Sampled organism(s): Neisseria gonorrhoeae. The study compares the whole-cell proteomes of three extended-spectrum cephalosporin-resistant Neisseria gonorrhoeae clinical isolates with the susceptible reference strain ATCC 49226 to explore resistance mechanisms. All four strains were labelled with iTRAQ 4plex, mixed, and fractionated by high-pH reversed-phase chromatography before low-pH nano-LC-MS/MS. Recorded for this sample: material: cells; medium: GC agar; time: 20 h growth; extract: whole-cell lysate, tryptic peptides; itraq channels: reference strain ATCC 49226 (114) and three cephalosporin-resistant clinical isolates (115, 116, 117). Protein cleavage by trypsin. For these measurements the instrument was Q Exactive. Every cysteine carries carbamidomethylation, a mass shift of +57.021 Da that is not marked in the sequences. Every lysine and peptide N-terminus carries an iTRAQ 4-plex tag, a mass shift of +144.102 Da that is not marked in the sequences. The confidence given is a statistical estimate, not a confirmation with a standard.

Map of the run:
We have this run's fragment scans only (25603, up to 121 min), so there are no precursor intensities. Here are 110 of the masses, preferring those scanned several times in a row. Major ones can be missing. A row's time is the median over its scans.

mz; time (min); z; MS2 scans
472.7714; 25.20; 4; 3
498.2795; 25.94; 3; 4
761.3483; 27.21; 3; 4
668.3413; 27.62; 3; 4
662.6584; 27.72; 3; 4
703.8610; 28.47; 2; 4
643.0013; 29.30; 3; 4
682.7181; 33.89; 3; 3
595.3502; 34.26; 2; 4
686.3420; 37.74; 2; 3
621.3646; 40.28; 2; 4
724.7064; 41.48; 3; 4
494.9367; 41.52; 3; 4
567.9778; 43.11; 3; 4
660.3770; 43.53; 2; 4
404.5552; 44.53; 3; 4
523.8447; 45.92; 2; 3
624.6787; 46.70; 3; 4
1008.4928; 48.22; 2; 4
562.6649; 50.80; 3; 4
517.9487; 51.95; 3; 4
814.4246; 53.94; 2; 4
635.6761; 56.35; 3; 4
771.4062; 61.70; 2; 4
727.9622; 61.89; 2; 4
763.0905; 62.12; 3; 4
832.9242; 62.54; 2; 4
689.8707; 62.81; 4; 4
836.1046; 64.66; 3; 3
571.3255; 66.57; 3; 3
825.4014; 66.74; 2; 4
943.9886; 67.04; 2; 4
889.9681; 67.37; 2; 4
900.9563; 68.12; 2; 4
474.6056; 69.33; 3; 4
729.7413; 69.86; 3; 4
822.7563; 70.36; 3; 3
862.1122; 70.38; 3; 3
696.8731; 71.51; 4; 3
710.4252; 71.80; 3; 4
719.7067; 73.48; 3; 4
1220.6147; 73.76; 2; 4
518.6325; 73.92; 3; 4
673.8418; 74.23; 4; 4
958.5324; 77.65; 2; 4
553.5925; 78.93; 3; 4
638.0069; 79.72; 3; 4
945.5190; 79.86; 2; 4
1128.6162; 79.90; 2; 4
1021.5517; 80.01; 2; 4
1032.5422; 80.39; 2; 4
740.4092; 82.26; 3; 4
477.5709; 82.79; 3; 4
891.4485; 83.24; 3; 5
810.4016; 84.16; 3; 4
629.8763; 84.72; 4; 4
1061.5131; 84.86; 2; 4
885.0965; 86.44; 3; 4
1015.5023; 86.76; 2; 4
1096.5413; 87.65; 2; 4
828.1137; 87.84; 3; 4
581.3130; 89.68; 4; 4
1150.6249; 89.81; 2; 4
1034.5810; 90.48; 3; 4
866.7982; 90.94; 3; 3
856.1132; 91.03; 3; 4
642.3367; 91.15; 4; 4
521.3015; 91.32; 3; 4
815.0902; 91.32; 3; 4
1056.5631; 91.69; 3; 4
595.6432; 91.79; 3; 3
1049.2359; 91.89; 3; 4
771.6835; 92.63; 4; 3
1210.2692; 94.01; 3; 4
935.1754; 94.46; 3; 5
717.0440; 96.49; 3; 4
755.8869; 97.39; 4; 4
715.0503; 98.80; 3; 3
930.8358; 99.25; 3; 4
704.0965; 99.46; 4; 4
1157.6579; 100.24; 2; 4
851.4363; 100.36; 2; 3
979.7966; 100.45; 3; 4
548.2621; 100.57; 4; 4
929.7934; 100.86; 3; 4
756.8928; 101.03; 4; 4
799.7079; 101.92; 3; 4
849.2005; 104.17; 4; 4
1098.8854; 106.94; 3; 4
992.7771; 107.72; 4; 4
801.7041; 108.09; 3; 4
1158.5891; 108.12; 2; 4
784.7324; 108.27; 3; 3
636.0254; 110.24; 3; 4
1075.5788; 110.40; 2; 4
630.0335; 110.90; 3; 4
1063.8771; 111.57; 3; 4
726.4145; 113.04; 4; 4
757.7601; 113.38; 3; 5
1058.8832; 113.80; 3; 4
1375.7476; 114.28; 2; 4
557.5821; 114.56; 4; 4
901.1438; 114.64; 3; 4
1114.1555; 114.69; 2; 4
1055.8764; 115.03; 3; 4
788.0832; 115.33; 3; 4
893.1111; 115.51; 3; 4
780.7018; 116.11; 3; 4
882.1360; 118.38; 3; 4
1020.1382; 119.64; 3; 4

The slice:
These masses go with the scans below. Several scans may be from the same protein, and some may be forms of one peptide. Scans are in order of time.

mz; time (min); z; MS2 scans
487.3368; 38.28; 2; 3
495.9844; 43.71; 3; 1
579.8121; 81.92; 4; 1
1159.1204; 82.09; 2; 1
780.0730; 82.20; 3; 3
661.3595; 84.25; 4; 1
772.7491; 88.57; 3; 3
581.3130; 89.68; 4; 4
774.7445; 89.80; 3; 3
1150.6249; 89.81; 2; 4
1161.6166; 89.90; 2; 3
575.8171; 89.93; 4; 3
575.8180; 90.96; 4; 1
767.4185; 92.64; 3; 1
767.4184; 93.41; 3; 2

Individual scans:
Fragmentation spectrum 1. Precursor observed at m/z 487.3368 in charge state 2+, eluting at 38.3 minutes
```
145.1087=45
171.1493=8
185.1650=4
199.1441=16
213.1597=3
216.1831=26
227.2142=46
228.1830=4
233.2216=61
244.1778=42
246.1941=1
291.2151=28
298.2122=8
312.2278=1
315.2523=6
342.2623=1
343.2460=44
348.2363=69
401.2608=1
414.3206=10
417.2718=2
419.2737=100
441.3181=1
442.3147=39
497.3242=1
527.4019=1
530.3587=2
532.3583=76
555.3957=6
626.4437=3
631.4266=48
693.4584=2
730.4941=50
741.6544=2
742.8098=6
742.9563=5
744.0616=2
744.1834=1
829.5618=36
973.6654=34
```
Explained peaks: 419.2737 y3; 532.3583 y4; 348.2363 y2; 730.4941 y6; 631.4266 y5; 145.1087 whole tag; 343.2460 b2; 244.1778 b1; 442.3147 b3; 973.6654 precursor; 291.2151 y1; 216.1831 a1; 199.1441 int. VV; 414.3206 a3; 171.1493 int. VV-CO; 555.3957 b4; 315.2523 a2; 185.1650 int. VI-CO; 213.1597 int. VI; 312.2278 int. VVI; 527.4019 a4; 401.2608 y3-H2O
Peptide call: VVVIAGK
Probability correct: 0.99
Lower-ranked matches: nothing close
Source protein: Large ribosomal subunit protein uL24 (rplX, Q5F5T8)

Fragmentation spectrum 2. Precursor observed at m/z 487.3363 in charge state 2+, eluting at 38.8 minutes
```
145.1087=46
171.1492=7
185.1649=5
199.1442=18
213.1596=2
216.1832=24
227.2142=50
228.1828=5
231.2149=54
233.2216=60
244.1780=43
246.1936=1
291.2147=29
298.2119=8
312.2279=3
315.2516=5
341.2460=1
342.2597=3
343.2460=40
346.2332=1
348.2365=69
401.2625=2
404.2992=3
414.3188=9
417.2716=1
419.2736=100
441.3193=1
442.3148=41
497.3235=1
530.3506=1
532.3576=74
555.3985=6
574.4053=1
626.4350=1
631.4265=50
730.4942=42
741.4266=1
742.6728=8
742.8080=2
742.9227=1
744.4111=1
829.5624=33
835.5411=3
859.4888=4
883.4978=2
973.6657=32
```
Same precursor as scan 1. The peaks in common include that scan's b3, b4, y1, y2, y3, y4, y5 and y6.
Explained peaks: 419.2736 y3; 532.3576 y4; 348.2365 y2; 631.4265 y5; 145.1087 whole tag; 244.1780 b1; 730.4942 y6; 442.3148 b3; 343.2460 b2; 973.6657 precursor; 291.2147 y1; 216.1832 a1; 199.1442 int. VV; 414.3188 a3; 171.1492 int. VV-CO; 555.3985 b4; 315.2516 a2; 185.1649 int. VI-CO; 312.2279 int. VVI; 213.1596 int. VI; 401.2625 y3-H2O; 626.4350 b5
Peptide call: VVVIAGK
Probability correct: 0.99
Lower-ranked matches: nothing close
Source protein: Large ribosomal subunit protein uL24 (rplX, Q5F5T8)

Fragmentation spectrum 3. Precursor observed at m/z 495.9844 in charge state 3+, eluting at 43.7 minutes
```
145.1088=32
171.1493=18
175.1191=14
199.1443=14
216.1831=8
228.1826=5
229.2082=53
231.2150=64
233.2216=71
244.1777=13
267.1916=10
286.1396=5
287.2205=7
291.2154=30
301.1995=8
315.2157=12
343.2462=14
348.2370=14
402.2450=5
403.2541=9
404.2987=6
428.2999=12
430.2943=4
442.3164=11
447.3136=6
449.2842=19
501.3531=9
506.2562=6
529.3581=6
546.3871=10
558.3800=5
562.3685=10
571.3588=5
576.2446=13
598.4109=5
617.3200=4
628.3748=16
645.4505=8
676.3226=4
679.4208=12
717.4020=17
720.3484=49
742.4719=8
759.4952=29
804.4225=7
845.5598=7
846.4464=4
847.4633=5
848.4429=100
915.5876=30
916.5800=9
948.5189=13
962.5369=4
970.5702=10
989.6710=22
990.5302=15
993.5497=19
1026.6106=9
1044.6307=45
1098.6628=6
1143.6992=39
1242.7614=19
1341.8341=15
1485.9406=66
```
Explained peaks: 1485.9406 precursor; 1044.6307 y8; 1143.6992 y9; 145.1088 whole tag; 915.5876 y7; 759.4952 y5; 1242.7614 y10; 628.3748 b5; 343.2462 b2; 175.1191 y1; 244.1777 b1; 442.3164 b3; 546.3871 y3; 1026.6106 y8-H2O; 216.1831 a1; 742.4719 y5-NH3; 645.4505 y4; 447.3136 y2; 529.3581 y3-NH3; 286.1396 int. VEG; 571.3588 b4; 430.2943 y2-NH3
Peptide call: VVVEGVNVVKR
Probability correct: 0.99
Lower-ranked matches: nothing close
Source protein: Large ribosomal subunit protein uL24 (rplX, Q5F5T8)

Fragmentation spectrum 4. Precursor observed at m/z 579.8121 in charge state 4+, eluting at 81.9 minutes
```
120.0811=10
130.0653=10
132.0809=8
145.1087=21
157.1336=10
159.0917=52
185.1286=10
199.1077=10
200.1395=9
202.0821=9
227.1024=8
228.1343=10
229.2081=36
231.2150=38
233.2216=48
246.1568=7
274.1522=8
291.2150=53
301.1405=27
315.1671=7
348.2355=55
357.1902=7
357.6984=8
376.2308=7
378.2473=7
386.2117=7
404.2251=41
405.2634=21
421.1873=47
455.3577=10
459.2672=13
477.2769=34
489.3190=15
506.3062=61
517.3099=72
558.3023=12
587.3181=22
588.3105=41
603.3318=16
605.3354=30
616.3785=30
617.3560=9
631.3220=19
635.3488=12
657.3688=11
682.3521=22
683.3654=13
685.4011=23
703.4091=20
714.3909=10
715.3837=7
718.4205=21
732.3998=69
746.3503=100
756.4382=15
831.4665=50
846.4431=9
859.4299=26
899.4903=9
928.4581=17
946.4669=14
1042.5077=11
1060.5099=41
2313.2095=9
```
Explained peaks: 746.3503 b5; 732.3998 y5; 506.3062 y3; 291.2150 y1; 421.1873 b2; 1060.5099 b8; 859.4299 b6; 682.3521 b5-CH4SO; 145.1087 whole tag; 631.3220 b4; 928.4581 b7-H2O; 603.3318 a4; 946.4669 b7; 635.3488 y4; 1042.5077 b8-H2O; 714.3909 y5-H2O; 846.4431 y6; 274.1522 b1; 357.6984 y5-H2O^2; 315.1671 int. ISN; 357.1902 b2-CH4SO; 246.1568 a1
Peptide call: EM(ox)PLDISNIAILNPETNK
Probability correct: 0.99
Lower-ranked matches: nothing close
Source protein: Large ribosomal subunit protein uL24 (rplX, Q5F5T8)
Further peaks fit a co-eluting peptide: TSALVSAGWLQEGK/3 at m/z 578.99, with 348.2355 y2; 404.2251 b3; 477.2769 y3; 517.3099 b4; 605.3354 y4; 616.3785 b5; 703.4091 b6; 718.4205 y5; 831.4665 b8

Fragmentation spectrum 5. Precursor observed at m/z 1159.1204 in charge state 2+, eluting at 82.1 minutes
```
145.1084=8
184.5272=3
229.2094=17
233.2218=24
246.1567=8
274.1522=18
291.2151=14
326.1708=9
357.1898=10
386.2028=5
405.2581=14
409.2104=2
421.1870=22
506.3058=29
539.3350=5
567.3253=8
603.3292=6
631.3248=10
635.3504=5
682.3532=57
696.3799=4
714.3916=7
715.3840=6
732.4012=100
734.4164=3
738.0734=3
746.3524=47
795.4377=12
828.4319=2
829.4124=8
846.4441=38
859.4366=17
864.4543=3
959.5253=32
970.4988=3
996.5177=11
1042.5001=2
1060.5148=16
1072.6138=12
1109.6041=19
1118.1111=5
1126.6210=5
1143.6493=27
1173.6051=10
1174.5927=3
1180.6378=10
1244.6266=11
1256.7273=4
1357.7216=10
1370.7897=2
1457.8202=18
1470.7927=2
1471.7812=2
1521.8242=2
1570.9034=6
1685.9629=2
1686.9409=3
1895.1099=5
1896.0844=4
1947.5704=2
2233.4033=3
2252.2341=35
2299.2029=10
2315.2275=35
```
Explained peaks: 732.4012 y5; 682.3532 b5-CH4SO; 746.3524 b5; 846.4441 y6; 959.5253 y7; 506.3058 y3; 1143.6493 y9; 421.1870 b2; 1109.6041 b9-CH4SO; 1457.8202 y12; 274.1522 b1; 859.4366 b6; 1060.5148 b8; 291.2151 y1; 405.2581 y2; 1072.6138 y8; 795.4377 b6-CH4SO; 996.5177 b8-CH4SO; 1244.6266 b10; 1173.6051 b9; 1180.6378 b10-CH4SO; 631.3248 b4; 1357.7216 b11; 357.1898 b2-CH4SO; 326.1708 int. PLD; 829.4124 y6-NH3; 246.1567 a1; 567.3253 b4-CH4SO; 145.1084 whole tag; 714.3916 y5-H2O; 715.3840 y5-NH3; 1570.9034 y13; 603.3292 a4; 1126.6210 y9-NH3; 386.2028 int. SNIA; 635.3504 y4; 1256.7273 y10; 1896.0844 y16; 828.4319 y6-H2O; 1370.7897 y11; 1470.7927 b12; 1042.5001 b8-H2O
Peptide call: EM(ox)PLDISNIAILNPETNK at M+1
Probability correct: 0.99
Lower-ranked matches: nothing close
Source protein: Large ribosomal subunit protein uL24 (rplX, Q5F5T8)

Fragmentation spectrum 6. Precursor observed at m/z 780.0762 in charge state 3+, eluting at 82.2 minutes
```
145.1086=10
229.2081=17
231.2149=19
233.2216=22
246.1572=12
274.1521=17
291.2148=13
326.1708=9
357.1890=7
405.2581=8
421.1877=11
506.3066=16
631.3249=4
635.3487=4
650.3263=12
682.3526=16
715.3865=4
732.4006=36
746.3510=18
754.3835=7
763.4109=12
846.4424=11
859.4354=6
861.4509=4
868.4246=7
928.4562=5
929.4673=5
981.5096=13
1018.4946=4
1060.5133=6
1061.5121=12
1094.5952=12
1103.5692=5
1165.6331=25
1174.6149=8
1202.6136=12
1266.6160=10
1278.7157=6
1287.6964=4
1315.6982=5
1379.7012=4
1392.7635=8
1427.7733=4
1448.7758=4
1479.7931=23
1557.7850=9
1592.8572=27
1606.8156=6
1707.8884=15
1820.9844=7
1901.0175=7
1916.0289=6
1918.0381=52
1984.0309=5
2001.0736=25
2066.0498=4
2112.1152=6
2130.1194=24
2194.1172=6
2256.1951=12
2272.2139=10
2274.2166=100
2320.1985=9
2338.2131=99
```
Explained peaks: -
Peptide call: no confident match

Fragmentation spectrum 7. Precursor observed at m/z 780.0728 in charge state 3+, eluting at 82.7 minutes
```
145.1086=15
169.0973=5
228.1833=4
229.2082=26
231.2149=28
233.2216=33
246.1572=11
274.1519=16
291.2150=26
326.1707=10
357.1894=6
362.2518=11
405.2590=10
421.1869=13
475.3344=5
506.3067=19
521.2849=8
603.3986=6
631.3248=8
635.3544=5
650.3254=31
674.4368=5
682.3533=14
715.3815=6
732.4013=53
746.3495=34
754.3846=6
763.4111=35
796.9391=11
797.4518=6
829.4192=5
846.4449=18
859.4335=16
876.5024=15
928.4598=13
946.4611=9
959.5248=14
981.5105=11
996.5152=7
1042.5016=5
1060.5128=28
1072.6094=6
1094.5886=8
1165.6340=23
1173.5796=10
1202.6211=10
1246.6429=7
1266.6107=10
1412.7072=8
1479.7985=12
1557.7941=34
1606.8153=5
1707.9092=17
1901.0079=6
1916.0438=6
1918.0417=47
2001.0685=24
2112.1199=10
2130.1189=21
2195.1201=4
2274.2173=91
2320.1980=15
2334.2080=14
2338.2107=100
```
Explained peaks: -
Peptide call: unassigned

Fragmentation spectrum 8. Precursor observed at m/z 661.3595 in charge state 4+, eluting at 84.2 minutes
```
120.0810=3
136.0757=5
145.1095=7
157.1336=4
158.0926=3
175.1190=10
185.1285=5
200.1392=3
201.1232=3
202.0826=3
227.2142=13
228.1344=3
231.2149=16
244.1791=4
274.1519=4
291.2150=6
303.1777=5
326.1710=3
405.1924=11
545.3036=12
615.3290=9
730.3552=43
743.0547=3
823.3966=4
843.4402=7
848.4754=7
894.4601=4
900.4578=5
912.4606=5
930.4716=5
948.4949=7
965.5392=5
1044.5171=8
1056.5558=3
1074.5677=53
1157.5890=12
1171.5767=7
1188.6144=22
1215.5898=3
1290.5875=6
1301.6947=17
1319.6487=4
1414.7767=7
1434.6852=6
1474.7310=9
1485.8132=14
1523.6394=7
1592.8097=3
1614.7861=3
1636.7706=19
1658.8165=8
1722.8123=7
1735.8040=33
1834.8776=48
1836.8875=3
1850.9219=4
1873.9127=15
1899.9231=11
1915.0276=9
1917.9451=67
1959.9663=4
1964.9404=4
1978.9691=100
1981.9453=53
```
Explained peaks: 1074.5677 y8; 730.3552 b5; 1188.6144 y9; 1301.6947 y10; 1485.8132 y12; 1157.5890 b9; 405.1924 b2; 175.1190 y1; 615.3290 b4; 1044.5171 b8; 145.1095 whole tag; 1414.7767 y11; 843.4402 b6; 848.4754 y6; 1171.5767 y9-NH3; 912.4606 b7-H2O; 930.4716 b7; 274.1519 b1; 1056.5558 y8-H2O; 326.1710 int. PLD; 158.0926 y1-NH3
Peptide call: EMPLDISNIAILNPETNKADR
Probability correct: 0.99
Lower-ranked matches: nothing close
Source protein: Large ribosomal subunit protein uL24 (rplX, Q5F5T8)

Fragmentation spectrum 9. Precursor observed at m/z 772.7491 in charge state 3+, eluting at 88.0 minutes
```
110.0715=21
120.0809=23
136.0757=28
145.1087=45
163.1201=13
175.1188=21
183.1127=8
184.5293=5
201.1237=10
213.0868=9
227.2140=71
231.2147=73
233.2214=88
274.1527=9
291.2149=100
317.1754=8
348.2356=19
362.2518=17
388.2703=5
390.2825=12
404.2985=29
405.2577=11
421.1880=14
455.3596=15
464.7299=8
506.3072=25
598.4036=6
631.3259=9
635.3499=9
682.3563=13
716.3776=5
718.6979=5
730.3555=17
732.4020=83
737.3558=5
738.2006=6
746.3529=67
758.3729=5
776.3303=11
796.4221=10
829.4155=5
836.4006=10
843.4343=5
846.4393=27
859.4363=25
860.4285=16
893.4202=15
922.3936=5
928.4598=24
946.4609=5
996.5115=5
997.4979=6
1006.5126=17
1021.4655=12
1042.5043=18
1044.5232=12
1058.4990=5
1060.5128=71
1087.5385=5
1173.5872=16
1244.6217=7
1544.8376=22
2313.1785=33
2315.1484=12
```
Same neutral mass as scan 4, in a different charge state, but 6 min later. Recurring here: scan 4's b6, b7, b8, y1, y3, y4, y5 and y6.
Explained peaks: 291.2149 y1; 732.4020 y5; 1060.5128 b8; 746.3529 b5; 145.1087 whole tag; 846.4393 y6; 859.4363 b6; 506.3072 y3; 928.4598 b7-H2O; 1042.5043 b8-H2O; 1173.5872 b9; 421.1880 b2; 682.3563 b5-CH4SO; 405.2577 y2; 635.3499 y4; 631.3259 b4; 274.1527 b1; 996.5115 b8-CH4SO; 946.4609 b7; 829.4155 y6-NH3
Peptide call: EM(ox)PLDISNIAILNPETNK
Probability correct: 0.99
Lower-ranked matches: nothing close
Source protein: Large ribosomal subunit protein uL24 (rplX, Q5F5T8)

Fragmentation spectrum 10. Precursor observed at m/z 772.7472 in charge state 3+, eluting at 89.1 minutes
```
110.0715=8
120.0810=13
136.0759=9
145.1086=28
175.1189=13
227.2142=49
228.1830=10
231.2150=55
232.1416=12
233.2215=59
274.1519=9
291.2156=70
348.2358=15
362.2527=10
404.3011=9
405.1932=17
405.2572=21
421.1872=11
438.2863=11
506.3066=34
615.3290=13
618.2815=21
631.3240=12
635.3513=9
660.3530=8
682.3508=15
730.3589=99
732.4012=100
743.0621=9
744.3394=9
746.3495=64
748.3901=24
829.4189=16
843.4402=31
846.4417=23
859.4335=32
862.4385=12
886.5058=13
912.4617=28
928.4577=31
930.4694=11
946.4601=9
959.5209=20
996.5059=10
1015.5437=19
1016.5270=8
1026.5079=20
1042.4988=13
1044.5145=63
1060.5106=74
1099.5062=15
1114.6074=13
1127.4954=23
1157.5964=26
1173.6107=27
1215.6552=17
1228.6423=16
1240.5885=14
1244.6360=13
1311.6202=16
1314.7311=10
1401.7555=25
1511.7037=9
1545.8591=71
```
Explained peaks: 732.4012 y5; 730.3589 b5; 291.2156 y1; 1044.5145 b8; 506.3066 y3; 843.4402 b6; 145.1086 whole tag; 912.4617 b7-H2O; 1157.5964 b9; 846.4417 y6; 405.2572 y2; 959.5209 y7; 1026.5079 b8-H2O; 405.1932 b2; 829.4189 y6-NH3; 1244.6360 b10; 615.3290 b4; 930.4694 b7; 635.3513 y4; 274.1519 b1; 1016.5270 a8
Peptide call: EMPLDISNISILNPETNK
Probability correct: 0.85
Lower-ranked matches: EM(ox)PLDISNIAILNPETNK - 0.05
More than one peptide fits the precursor and some of the fragments.

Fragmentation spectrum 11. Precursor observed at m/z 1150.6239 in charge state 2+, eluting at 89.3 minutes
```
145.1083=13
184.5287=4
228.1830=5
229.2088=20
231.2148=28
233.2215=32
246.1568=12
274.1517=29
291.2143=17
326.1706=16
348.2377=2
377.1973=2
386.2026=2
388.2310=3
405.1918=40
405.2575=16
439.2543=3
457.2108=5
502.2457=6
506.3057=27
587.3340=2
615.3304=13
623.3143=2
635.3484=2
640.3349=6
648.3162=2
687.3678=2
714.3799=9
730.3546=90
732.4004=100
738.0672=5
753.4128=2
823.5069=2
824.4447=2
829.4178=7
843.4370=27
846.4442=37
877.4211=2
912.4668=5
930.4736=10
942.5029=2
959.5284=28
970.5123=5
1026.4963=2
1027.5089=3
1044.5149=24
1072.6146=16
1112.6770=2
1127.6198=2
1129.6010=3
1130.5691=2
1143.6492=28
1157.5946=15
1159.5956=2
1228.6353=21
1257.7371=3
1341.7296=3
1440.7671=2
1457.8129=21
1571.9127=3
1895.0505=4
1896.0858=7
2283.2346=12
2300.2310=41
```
Compared with scan 4, this peptide measures about 15.99 Da lighter. Recurring here: scan 4's b1, y1, y3, y4, y5 and y6. Moved by the same mass: scan 4's b2 to 405.1918, b4 to 615.3304, b5 to 730.3546, b6 to 843.4370, b7 to 930.4736.
Explained peaks: 732.4004 y5; 730.3546 b5; 2300.2310 precursor; 405.1918 b2; 846.4442 y6; 274.1517 b1; 959.5284 y7; 1143.6492 y9; 843.4370 b6; 506.3057 y3; 1044.5149 b8; 1228.6353 b10; 1457.8129 y12; 291.2143 y1; 326.1706 int. PLD; 1072.6146 y8; 405.2575 y2; 1157.5946 b9; 145.1083 whole tag; 615.3304 b4; 246.1568 a1; 930.4736 b7; 829.4178 y6-NH3; 502.2457 b3; 640.3349 int. PLDISN; 912.4668 b7-H2O; 457.2108 int. MPLD; 1341.7296 b11; 1027.5089 b8-H2O iso1; 439.2543 int. PLDI; 1129.6010 a9; 388.2310 y2-NH3; 587.3340 a4; 1026.4963 b8-H2O; 377.1973 a2; 386.2026 int. SNIA; 635.3484 y4; 942.5029 y7-NH3
Peptide call: EMPLDISNIAILNPETNK
Probability correct: 0.99
Lower-ranked matches: nothing close
Source protein: Large ribosomal subunit protein uL24 (rplX, Q5F5T8)

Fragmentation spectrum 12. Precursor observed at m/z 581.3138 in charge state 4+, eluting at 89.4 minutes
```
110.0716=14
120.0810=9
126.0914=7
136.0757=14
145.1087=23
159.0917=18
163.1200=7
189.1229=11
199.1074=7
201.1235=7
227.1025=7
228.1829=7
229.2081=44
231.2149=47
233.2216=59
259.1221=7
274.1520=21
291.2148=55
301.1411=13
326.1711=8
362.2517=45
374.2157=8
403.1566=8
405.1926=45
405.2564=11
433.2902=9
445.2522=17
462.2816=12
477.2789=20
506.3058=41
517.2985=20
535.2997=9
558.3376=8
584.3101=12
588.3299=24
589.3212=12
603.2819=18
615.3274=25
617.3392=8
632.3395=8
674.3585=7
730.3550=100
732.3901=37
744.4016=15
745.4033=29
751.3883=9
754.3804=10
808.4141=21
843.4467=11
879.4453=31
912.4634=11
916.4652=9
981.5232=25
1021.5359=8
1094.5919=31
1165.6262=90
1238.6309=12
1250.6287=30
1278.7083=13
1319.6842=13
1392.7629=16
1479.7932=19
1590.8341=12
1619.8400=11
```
Relative to scan 11, the neutral mass is about 21.99 Da heavier. Recurring here: scan 11's b1, b2, b4, b5, b6, y1, y2 and y3. Moved by the same mass: that scan's y5 to 754.3804, y7 to 981.5232, y8 to 1094.5919, y9 to 1165.6262, y12 to 1479.7932.
Explained peaks: 730.3550 b5; 1165.6262 y9; 291.2148 y1; 405.1926 b2; 506.3058 y3; 1094.5919 y8; 981.5232 y7; 615.3274 b4; 145.1087 whole tag; 274.1520 b1; 1479.7932 y12; 1392.7629 y11; 1278.7083 y10; 405.2564 y2; 912.4634 b7-H2O; 843.4467 b6; 754.3804 y5; 326.1711 int. PLD; 201.1235 int. IS
Peptide call: EMPLDISNIAILNPETNK plus a sodium ion in place of a proton (+21.982 Da), site not determined
Probability correct: 0.90
Lower-ranked matches: nothing close
Source protein: Large ribosomal subunit protein uL24 (rplX, Q5F5T8)

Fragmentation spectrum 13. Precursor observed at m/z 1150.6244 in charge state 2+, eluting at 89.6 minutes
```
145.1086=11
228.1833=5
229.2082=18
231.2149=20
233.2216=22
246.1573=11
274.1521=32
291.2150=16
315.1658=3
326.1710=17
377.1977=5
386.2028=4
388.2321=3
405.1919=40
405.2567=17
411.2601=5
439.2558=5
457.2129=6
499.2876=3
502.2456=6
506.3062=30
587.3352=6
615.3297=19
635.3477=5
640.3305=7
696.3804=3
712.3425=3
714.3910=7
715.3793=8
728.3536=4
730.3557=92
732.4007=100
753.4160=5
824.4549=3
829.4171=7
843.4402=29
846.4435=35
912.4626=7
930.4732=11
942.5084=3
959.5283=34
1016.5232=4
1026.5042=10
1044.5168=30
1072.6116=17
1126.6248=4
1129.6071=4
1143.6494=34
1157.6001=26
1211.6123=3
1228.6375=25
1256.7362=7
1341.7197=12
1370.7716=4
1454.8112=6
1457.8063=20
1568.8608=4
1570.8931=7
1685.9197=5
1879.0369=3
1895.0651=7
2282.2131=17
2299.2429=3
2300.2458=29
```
Same precursor as scan 11 and at about the same time. Recurring here: scan 11's y3, y4, y5, y6, y7, y8, y9 and y12.
Explained peaks: 732.4007 y5; 730.3557 b5; 405.1919 b2; 846.4435 y6; 1143.6494 y9; 959.5283 y7; 274.1521 b1; 1044.5168 b8; 506.3062 y3; 843.4402 b6; 2300.2458 precursor; 1157.6001 b9; 1228.6375 b10; 1457.8063 y12; 615.3297 b4; 1072.6116 y8; 326.1710 int. PLD; 405.2567 y2; 291.2150 y1; 1341.7197 b11; 246.1573 a1; 930.4732 b7; 145.1086 whole tag; 1026.5042 b8-H2O; 715.3793 y5-NH3; 1256.7362 y10; 1570.8931 y13; 829.4171 y6-NH3; 714.3910 y5-H2O; 912.4626 b7-H2O; 640.3305 int. PLDISN; 502.2456 b3; 457.2129 int. MPLD; 1454.8112 b12; 587.3352 a4; 1685.9197 y14; 439.2558 int. PLDI; 377.1977 a2; 635.3477 y4; 1129.6071 a9; 386.2028 int. SNIA; 1126.6248 y9-NH3; 1370.7716 y11; 1016.5232 a8; 1568.8608 b13; 942.5084 y7-NH3; 712.3425 b5-H2O; 315.1658 int. ISN; 1879.0369 y16-NH3; 1211.6123 b10-NH3; 388.2321 y2-NH3
Peptide call: EMPLDISNIAILNPETNK
Probability correct: 0.99
Lower-ranked matches: nothing close
Source protein: Large ribosomal subunit protein uL24 (rplX, Q5F5T8)

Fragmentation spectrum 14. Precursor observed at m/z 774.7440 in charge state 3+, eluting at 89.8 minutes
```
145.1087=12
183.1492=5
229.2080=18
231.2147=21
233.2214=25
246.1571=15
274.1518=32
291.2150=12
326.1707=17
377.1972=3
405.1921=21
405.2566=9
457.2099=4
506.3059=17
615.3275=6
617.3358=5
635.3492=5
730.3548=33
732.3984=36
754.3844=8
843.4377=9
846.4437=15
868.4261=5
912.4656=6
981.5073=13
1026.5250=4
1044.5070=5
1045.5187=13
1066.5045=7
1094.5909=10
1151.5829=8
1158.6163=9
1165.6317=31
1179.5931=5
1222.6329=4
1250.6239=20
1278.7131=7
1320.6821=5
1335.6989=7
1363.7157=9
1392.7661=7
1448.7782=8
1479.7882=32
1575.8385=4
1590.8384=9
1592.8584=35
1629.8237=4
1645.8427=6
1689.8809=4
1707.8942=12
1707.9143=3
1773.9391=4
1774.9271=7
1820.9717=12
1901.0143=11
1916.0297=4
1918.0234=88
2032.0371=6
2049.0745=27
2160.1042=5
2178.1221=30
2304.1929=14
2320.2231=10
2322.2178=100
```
The same neutral mass and time as scan 12, whose y3, y5, y7, y8, y9, y10, y11 and y12 recur. So this is probably the same peptide, although on its own this scan gives no match.
Explained peaks: -
Peptide call: no peptide assigned

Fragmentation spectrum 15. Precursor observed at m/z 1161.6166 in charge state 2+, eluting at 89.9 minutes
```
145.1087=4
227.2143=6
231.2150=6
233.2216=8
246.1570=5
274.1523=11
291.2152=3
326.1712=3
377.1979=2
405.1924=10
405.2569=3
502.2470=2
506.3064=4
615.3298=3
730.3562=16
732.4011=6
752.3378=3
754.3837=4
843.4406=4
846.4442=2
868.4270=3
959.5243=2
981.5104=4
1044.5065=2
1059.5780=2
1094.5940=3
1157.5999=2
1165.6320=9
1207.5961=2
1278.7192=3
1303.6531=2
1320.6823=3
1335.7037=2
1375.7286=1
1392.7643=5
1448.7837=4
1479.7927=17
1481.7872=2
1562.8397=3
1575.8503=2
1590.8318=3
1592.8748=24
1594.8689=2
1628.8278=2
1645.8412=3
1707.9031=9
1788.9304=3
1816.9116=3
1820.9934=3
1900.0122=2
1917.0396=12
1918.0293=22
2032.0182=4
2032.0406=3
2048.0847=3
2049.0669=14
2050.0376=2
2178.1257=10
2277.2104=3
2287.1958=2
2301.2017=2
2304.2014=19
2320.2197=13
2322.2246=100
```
Same neutral mass as scan 12, at another charge and at about the same time. The peaks in common include that scan's y3, y5, y7, y8, y9, y10, y11 and y12.
Explained peaks: 2322.2246 precursor; 1592.8748 y13; 1918.0293 y16; 1479.7927 y12; 730.3562 b5; 2049.0669 y17; 274.1523 b1; 405.1924 b2; 1165.6320 y9; 1707.9031 y14; 1392.7643 y11; 246.1570 a1; 754.3837 y5; 506.3064 y3; 981.5104 y7; 2032.0182 b17; 843.4406 b6; 145.1087 whole tag; 1278.7192 y10; 291.2152 y1; 1788.9304 a15; 1816.9116 b15; 1820.9934 y15; 1094.5940 y8; 326.1712 int. PLD; 615.3298 b4; 405.2569 y2; 868.4270 y6; 2032.0406 y17-NH3; 1157.5999 b9; 1044.5065 b8; 959.5243 y16^2; 502.2470 b3; 1575.8503 y13-NH3; 377.1979 a2; 1375.7286 y11-NH3
Peptide call: EMPLDISNIAILNPETNK plus a sodium ion in place of a proton (+21.982 Da), site not determined
Probability correct: 0.90
Lower-ranked matches: nothing close
Source protein: Large ribosomal subunit protein uL24 (rplX, Q5F5T8)

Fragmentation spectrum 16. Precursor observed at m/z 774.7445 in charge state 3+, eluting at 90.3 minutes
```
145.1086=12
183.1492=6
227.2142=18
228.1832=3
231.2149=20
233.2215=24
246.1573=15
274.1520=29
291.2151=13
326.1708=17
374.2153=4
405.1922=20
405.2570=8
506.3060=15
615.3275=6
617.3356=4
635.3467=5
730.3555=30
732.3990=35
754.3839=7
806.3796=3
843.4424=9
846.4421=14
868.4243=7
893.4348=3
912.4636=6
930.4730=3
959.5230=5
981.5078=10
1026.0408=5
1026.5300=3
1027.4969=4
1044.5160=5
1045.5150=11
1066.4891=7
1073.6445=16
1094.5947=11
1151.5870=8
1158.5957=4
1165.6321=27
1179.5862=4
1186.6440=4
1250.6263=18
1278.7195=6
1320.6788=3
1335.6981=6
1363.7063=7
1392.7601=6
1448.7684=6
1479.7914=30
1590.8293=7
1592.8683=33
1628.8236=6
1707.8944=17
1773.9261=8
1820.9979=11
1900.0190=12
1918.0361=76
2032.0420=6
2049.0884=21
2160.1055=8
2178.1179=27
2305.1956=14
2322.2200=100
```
Same neutral mass and time as scan 15, whose y11, y12, y13, y14, y15, y16, y16^2 and y17 recur. So this is probably the same peptide, although on its own this scan gives no match.
Explained peaks: -
Peptide call: no confident match

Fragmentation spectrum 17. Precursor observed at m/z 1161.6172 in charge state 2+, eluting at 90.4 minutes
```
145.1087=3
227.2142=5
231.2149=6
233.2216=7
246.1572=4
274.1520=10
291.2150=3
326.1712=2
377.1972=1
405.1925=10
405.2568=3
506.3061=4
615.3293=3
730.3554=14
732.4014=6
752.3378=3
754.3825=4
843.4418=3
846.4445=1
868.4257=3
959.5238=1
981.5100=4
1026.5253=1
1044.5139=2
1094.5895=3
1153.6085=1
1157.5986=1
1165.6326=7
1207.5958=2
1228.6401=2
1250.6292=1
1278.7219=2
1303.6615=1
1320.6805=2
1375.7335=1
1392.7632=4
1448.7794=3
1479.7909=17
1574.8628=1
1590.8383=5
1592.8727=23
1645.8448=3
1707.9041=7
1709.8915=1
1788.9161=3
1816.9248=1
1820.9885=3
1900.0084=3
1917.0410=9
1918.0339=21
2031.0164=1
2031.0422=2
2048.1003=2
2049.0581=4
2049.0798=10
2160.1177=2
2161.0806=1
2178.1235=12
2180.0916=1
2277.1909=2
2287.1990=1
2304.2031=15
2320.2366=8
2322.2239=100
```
The same precursor as scan 15. Recurring here: scan 15's y11, y12, y13, y14, y15, y16, y16^2 and y17.
Explained peaks: 2322.2239 precursor; 1592.8727 y13; 1918.0339 y16; 1479.7909 y12; 730.3554 b5; 274.1520 b1; 2049.0798 y17; 405.1925 b2; 1165.6326 y9; 1707.9041 y14; 246.1572 a1; 1392.7632 y11; 981.5100 y7; 754.3825 y5; 506.3061 y3; 291.2150 y1; 868.4257 y6; 145.1087 whole tag; 615.3293 b4; 843.4418 b6; 1820.9885 y15; 1094.5895 y8; 405.2568 y2; 326.1712 int. PLD; 1278.7219 y10; 1228.6401 b10; 1044.5139 b8; 1574.8628 y13-H2O; 1157.5986 b9; 1816.9248 b15; 377.1972 a2; 959.5238 y16^2; 1375.7335 y11-NH3
Peptide call: EMPLDISNIAILNPETNK, carrying a sodium ion in place of a proton (+21.982 Da) at an undetermined site
Probability correct: 0.90
Lower-ranked matches: nothing close
Source protein: Large ribosomal subunit protein uL24 (rplX, Q5F5T8)

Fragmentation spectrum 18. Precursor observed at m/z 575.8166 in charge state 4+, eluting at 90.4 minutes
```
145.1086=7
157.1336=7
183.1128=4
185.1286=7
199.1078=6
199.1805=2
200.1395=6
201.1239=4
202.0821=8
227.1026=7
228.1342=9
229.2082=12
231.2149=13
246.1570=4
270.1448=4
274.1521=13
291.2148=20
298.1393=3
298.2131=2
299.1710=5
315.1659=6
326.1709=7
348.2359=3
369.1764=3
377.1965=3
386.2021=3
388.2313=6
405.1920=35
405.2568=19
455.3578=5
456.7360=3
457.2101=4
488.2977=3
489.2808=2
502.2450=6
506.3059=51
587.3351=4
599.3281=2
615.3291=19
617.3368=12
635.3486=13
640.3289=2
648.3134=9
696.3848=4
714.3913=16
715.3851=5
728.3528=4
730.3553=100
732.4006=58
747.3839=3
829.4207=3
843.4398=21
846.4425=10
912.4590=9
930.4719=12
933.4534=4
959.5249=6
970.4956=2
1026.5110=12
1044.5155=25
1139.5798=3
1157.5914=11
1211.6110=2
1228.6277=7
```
Same neutral mass as scan 13, at another charge. Shared peaks include scan 13's b10, y1, y2, y3, y4, y5, y6 and y7.
Explained peaks: 730.3553 b5; 732.4006 y5; 506.3059 y3; 405.1920 b2; 1044.5155 b8; 843.4398 b6; 291.2148 y1; 615.3291 b4; 405.2568 y2; 714.3913 y5-H2O; 274.1521 b1; 635.3486 y4; 1026.5110 b8-H2O; 617.3368 y4-H2O; 930.4719 b7; 1157.5914 b9; 846.4425 y6; 228.1342 int. NI; 912.4590 b7-H2O; 202.0821 int. SN; 185.1286 int. IA; 326.1709 int. PLD; 157.1336 int. IA-CO; 145.1086 whole tag; 1228.6277 b10; 227.1026 int. PE; 502.2450 b3; 199.1078 int. PE-CO; 200.1395 int. NI-CO; 959.5249 y7; 315.1659 int. ISN; 388.2313 y2-NH3; 299.1710 int. NIA; 183.1128 int. IS-H2O; 201.1239 int. IS; 246.1570 a1; 587.3351 a4; 457.2101 int. MPLD; 386.2021 int. SNIA; 488.2977 y3-H2O; 377.1965 a2; 1139.5798 b9-H2O; 829.4207 y6-NH3; 489.2808 y3-NH3; 298.2131 int. IAI; 1211.6110 b10-NH3; 640.3289 int. PLDISN
Peptide call: EMPLDISNIAILNPETNK
Probability correct: 0.99
Lower-ranked matches: nothing close
Source protein: Large ribosomal subunit protein uL24 (rplX, Q5F5T8)

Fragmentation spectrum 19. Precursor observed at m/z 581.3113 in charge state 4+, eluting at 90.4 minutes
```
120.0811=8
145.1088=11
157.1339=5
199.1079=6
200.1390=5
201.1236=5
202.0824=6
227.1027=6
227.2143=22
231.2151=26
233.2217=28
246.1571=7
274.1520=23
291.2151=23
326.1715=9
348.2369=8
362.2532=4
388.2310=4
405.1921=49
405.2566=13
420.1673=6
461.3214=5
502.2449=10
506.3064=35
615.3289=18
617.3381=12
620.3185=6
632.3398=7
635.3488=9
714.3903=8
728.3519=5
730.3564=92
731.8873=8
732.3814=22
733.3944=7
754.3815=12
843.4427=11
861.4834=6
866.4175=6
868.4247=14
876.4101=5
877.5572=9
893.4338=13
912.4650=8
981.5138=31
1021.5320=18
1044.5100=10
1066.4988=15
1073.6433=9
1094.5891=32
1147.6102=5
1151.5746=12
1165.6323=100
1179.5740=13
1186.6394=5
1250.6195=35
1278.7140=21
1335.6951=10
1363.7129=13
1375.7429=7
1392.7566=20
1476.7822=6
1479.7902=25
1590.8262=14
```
The same neutral mass as scan 15, at another charge. Recurring here: that scan's y5, y6, y7, y8, y9, y10, y11 and y12.
Explained peaks: 1165.6323 y9; 730.3564 b5; 405.1921 b2; 506.3064 y3; 1094.5891 y8; 981.5138 y7; 1479.7902 y12; 291.2151 y1; 274.1520 b1; 1278.7140 y10; 1392.7566 y11; 615.3289 b4; 868.4247 y6; 405.2566 y2; 754.3815 y5; 843.4427 b6; 145.1088 whole tag; 502.2449 b3; 1044.5100 b8; 326.1715 int. PLD; 912.4650 b7-H2O; 731.8873 y12-NH3^2; 246.1571 a1; 1375.7429 y11-NH3; 202.0824 int. SN; 201.1236 int. IS; 1147.6102 y9-H2O; 388.2310 y2-NH3
Peptide call: EMPLDISNIAILNPETNK with a sodium ion in place of a proton (+21.982 Da); the site is not settled
Probability correct: 0.90
Lower-ranked matches: nothing close
Source protein: Large ribosomal subunit protein uL24 (rplX, Q5F5T8)

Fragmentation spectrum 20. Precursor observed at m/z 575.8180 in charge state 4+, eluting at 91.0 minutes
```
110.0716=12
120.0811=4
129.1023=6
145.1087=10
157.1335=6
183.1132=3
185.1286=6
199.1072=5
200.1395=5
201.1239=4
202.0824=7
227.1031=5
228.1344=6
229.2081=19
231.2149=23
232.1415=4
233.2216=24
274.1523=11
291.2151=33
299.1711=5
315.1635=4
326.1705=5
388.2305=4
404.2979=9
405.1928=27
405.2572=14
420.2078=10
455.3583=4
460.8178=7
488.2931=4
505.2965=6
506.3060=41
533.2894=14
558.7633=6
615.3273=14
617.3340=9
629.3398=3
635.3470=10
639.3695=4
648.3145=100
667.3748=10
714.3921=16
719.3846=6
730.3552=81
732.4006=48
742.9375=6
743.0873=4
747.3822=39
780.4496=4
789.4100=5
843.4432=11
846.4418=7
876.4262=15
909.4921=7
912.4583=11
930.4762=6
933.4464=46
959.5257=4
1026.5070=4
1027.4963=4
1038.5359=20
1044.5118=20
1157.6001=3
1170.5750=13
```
Same precursor as scan 18. Shared peaks include that scan's b9, y1, y2, y3, y4, y5, y6 and y7.
Explained peaks: 730.3552 b5; 732.4006 y5; 506.3060 y3; 291.2151 y1; 405.1928 b2; 1044.5118 b8; 714.3921 y5-H2O; 615.3273 b4; 405.2572 y2; 912.4583 b7-H2O; 843.4432 b6; 274.1523 b1; 145.1087 whole tag; 635.3470 y4; 617.3340 y4-H2O; 846.4418 y6; 202.0824 int. SN; 157.1335 int. IA-CO; 185.1286 int. IA; 228.1344 int. NI; 930.4762 b7; 199.1072 int. PE-CO; 200.1395 int. NI-CO; 227.1031 int. PE; 326.1705 int. PLD; 299.1711 int. NIA; 959.5257 y7; 201.1239 int. IS; 1027.4963 b8-NH3; 315.1635 int. ISN; 388.2305 y2-NH3; 488.2931 y3-H2O; 1026.5070 b8-H2O; 183.1132 int. IS-H2O; 1157.6001 b9
Peptide call: EMPLDISNIAILNPETNK
Probability correct: 0.99
Lower-ranked matches: nothing close
Source protein: Large ribosomal subunit protein uL24 (rplX, Q5F5T8)

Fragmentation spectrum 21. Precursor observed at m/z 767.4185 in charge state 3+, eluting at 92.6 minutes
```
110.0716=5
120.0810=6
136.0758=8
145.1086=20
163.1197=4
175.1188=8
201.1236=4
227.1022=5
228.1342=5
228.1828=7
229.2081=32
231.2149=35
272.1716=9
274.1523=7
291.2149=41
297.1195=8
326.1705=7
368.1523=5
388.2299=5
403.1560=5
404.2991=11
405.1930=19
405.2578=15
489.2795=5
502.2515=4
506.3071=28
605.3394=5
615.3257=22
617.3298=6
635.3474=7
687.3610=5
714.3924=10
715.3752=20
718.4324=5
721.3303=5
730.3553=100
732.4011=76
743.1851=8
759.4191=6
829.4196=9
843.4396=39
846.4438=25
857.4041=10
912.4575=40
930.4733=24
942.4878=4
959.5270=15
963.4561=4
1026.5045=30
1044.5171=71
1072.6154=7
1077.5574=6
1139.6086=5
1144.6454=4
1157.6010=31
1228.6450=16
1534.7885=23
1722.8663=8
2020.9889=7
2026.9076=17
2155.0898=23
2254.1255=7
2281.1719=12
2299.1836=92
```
Same neutral mass as scan 11, at another charge, but 3 min later. Shared peaks include scan 11's y1, y2, y3, y4, y5, y6, y7 and y8.
Explained peaks: 730.3553 b5; 732.4011 y5; 1044.5171 b8; 291.2149 y1; 912.4575 b7-H2O; 843.4396 b6; 1157.6010 b9; 1026.5045 b8-H2O; 506.3071 y3; 846.4438 y6; 930.4733 b7; 615.3257 b4; 145.1086 whole tag; 715.3752 y5-NH3; 405.1930 b2; 1228.6450 b10; 405.2578 y2; 959.5270 y7; 714.3924 y5-H2O; 829.4196 y6-NH3; 274.1523 b1; 1072.6154 y8; 326.1705 int. PLD; 635.3474 y4; 227.1022 int. PE; 489.2795 y3-NH3; 388.2299 y2-NH3; 228.1342 int. NI; 201.1236 int. IS
Peptide call: EMPLDISNIAILNPETNK
Probability correct: 0.99
Lower-ranked matches: nothing close
Source protein: Large ribosomal subunit protein uL24 (rplX, Q5F5T8)

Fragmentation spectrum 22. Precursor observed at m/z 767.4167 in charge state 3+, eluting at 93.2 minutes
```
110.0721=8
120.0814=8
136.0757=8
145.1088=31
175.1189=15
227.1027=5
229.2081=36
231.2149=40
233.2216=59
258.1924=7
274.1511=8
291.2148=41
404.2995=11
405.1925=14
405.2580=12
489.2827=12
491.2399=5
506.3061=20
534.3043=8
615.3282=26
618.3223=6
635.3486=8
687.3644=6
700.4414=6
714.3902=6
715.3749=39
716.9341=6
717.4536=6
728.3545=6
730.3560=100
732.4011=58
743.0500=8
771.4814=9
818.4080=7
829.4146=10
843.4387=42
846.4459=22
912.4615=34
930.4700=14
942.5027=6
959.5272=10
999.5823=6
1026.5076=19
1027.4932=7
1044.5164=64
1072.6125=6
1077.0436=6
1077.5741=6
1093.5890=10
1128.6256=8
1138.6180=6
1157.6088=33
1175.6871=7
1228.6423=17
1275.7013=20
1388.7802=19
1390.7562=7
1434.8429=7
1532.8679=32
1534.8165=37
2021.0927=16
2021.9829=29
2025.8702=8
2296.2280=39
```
The same neutral mass as scan 11, in a different charge state, but 4 min later. Recurring here: that scan's y1, y2, y3, y4, y5, y6, y7 and y8.
Explained peaks: 730.3560 b5; 1044.5164 b8; 732.4011 y5; 843.4387 b6; 291.2148 y1; 715.3749 y5-NH3; 912.4615 b7-H2O; 1157.6088 b9; 145.1088 whole tag; 615.3282 b4; 846.4459 y6; 506.3061 y3; 1026.5076 b8-H2O; 1228.6423 b10; 405.1925 b2; 930.4700 b7; 405.2580 y2; 489.2827 y3-NH3; 829.4146 y6-NH3; 959.5272 y7; 635.3486 y4; 274.1511 b1; 1027.4932 b8-NH3; 1072.6125 y8; 942.5027 y7-NH3; 618.3223 y4-NH3; 714.3902 y5-H2O; 227.1027 int. PE
Peptide call: EMPLDISNIAILNPETNK
Probability correct: 0.99
Lower-ranked matches: nothing close
Source protein: Large ribosomal subunit protein uL24 (rplX, Q5F5T8)

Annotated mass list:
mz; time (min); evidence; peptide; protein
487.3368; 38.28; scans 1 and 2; VVVIAGK; rplX
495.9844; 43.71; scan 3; VVVEGVNVVKR; rplX
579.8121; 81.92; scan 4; EM(ox)PLDISNIAILNPETNK; rplX
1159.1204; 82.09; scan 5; EM(ox)PLDISNIAILNPETNK at M+1; rplX
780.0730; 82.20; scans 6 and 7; unlabelled; -
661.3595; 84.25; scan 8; EMPLDISNIAILNPETNKADR; rplX
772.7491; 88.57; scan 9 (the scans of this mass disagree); EM(ox)PLDISNIAILNPETNK; rplX
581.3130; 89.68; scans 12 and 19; EMPLDISNIAILNPETNK and a sodium ion in place of a proton (+21.982 Da), position not fixed by the fragments; rplX
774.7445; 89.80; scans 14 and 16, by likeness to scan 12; EMPLDISNIAILNPETNK and a sodium ion in place of a proton (+21.982 Da), position not fixed by the fragments; rplX
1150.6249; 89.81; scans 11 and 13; EMPLDISNIAILNPETNK; rplX
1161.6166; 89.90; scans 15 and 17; EMPLDISNIAILNPETNK + a sodium ion in place of a proton (+21.982 Da) (site open); rplX
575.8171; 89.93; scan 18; EMPLDISNIAILNPETNK; rplX
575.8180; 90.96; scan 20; EMPLDISNIAILNPETNK; rplX
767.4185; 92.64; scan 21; EMPLDISNIAILNPETNK; rplX
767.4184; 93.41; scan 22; EMPLDISNIAILNPETNK; rplX

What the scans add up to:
- Scans 1, 2, 3, 4, 5, 8, 9, 11, 12, 13, 15, 17, 18, 19, 20, 21 and 22: 4 peptides of Large ribosomal subunit protein uL24 (rplX, Q5F5T8). These scans cover residues 10-16, 32-42 and 60-80 of its 107 residues.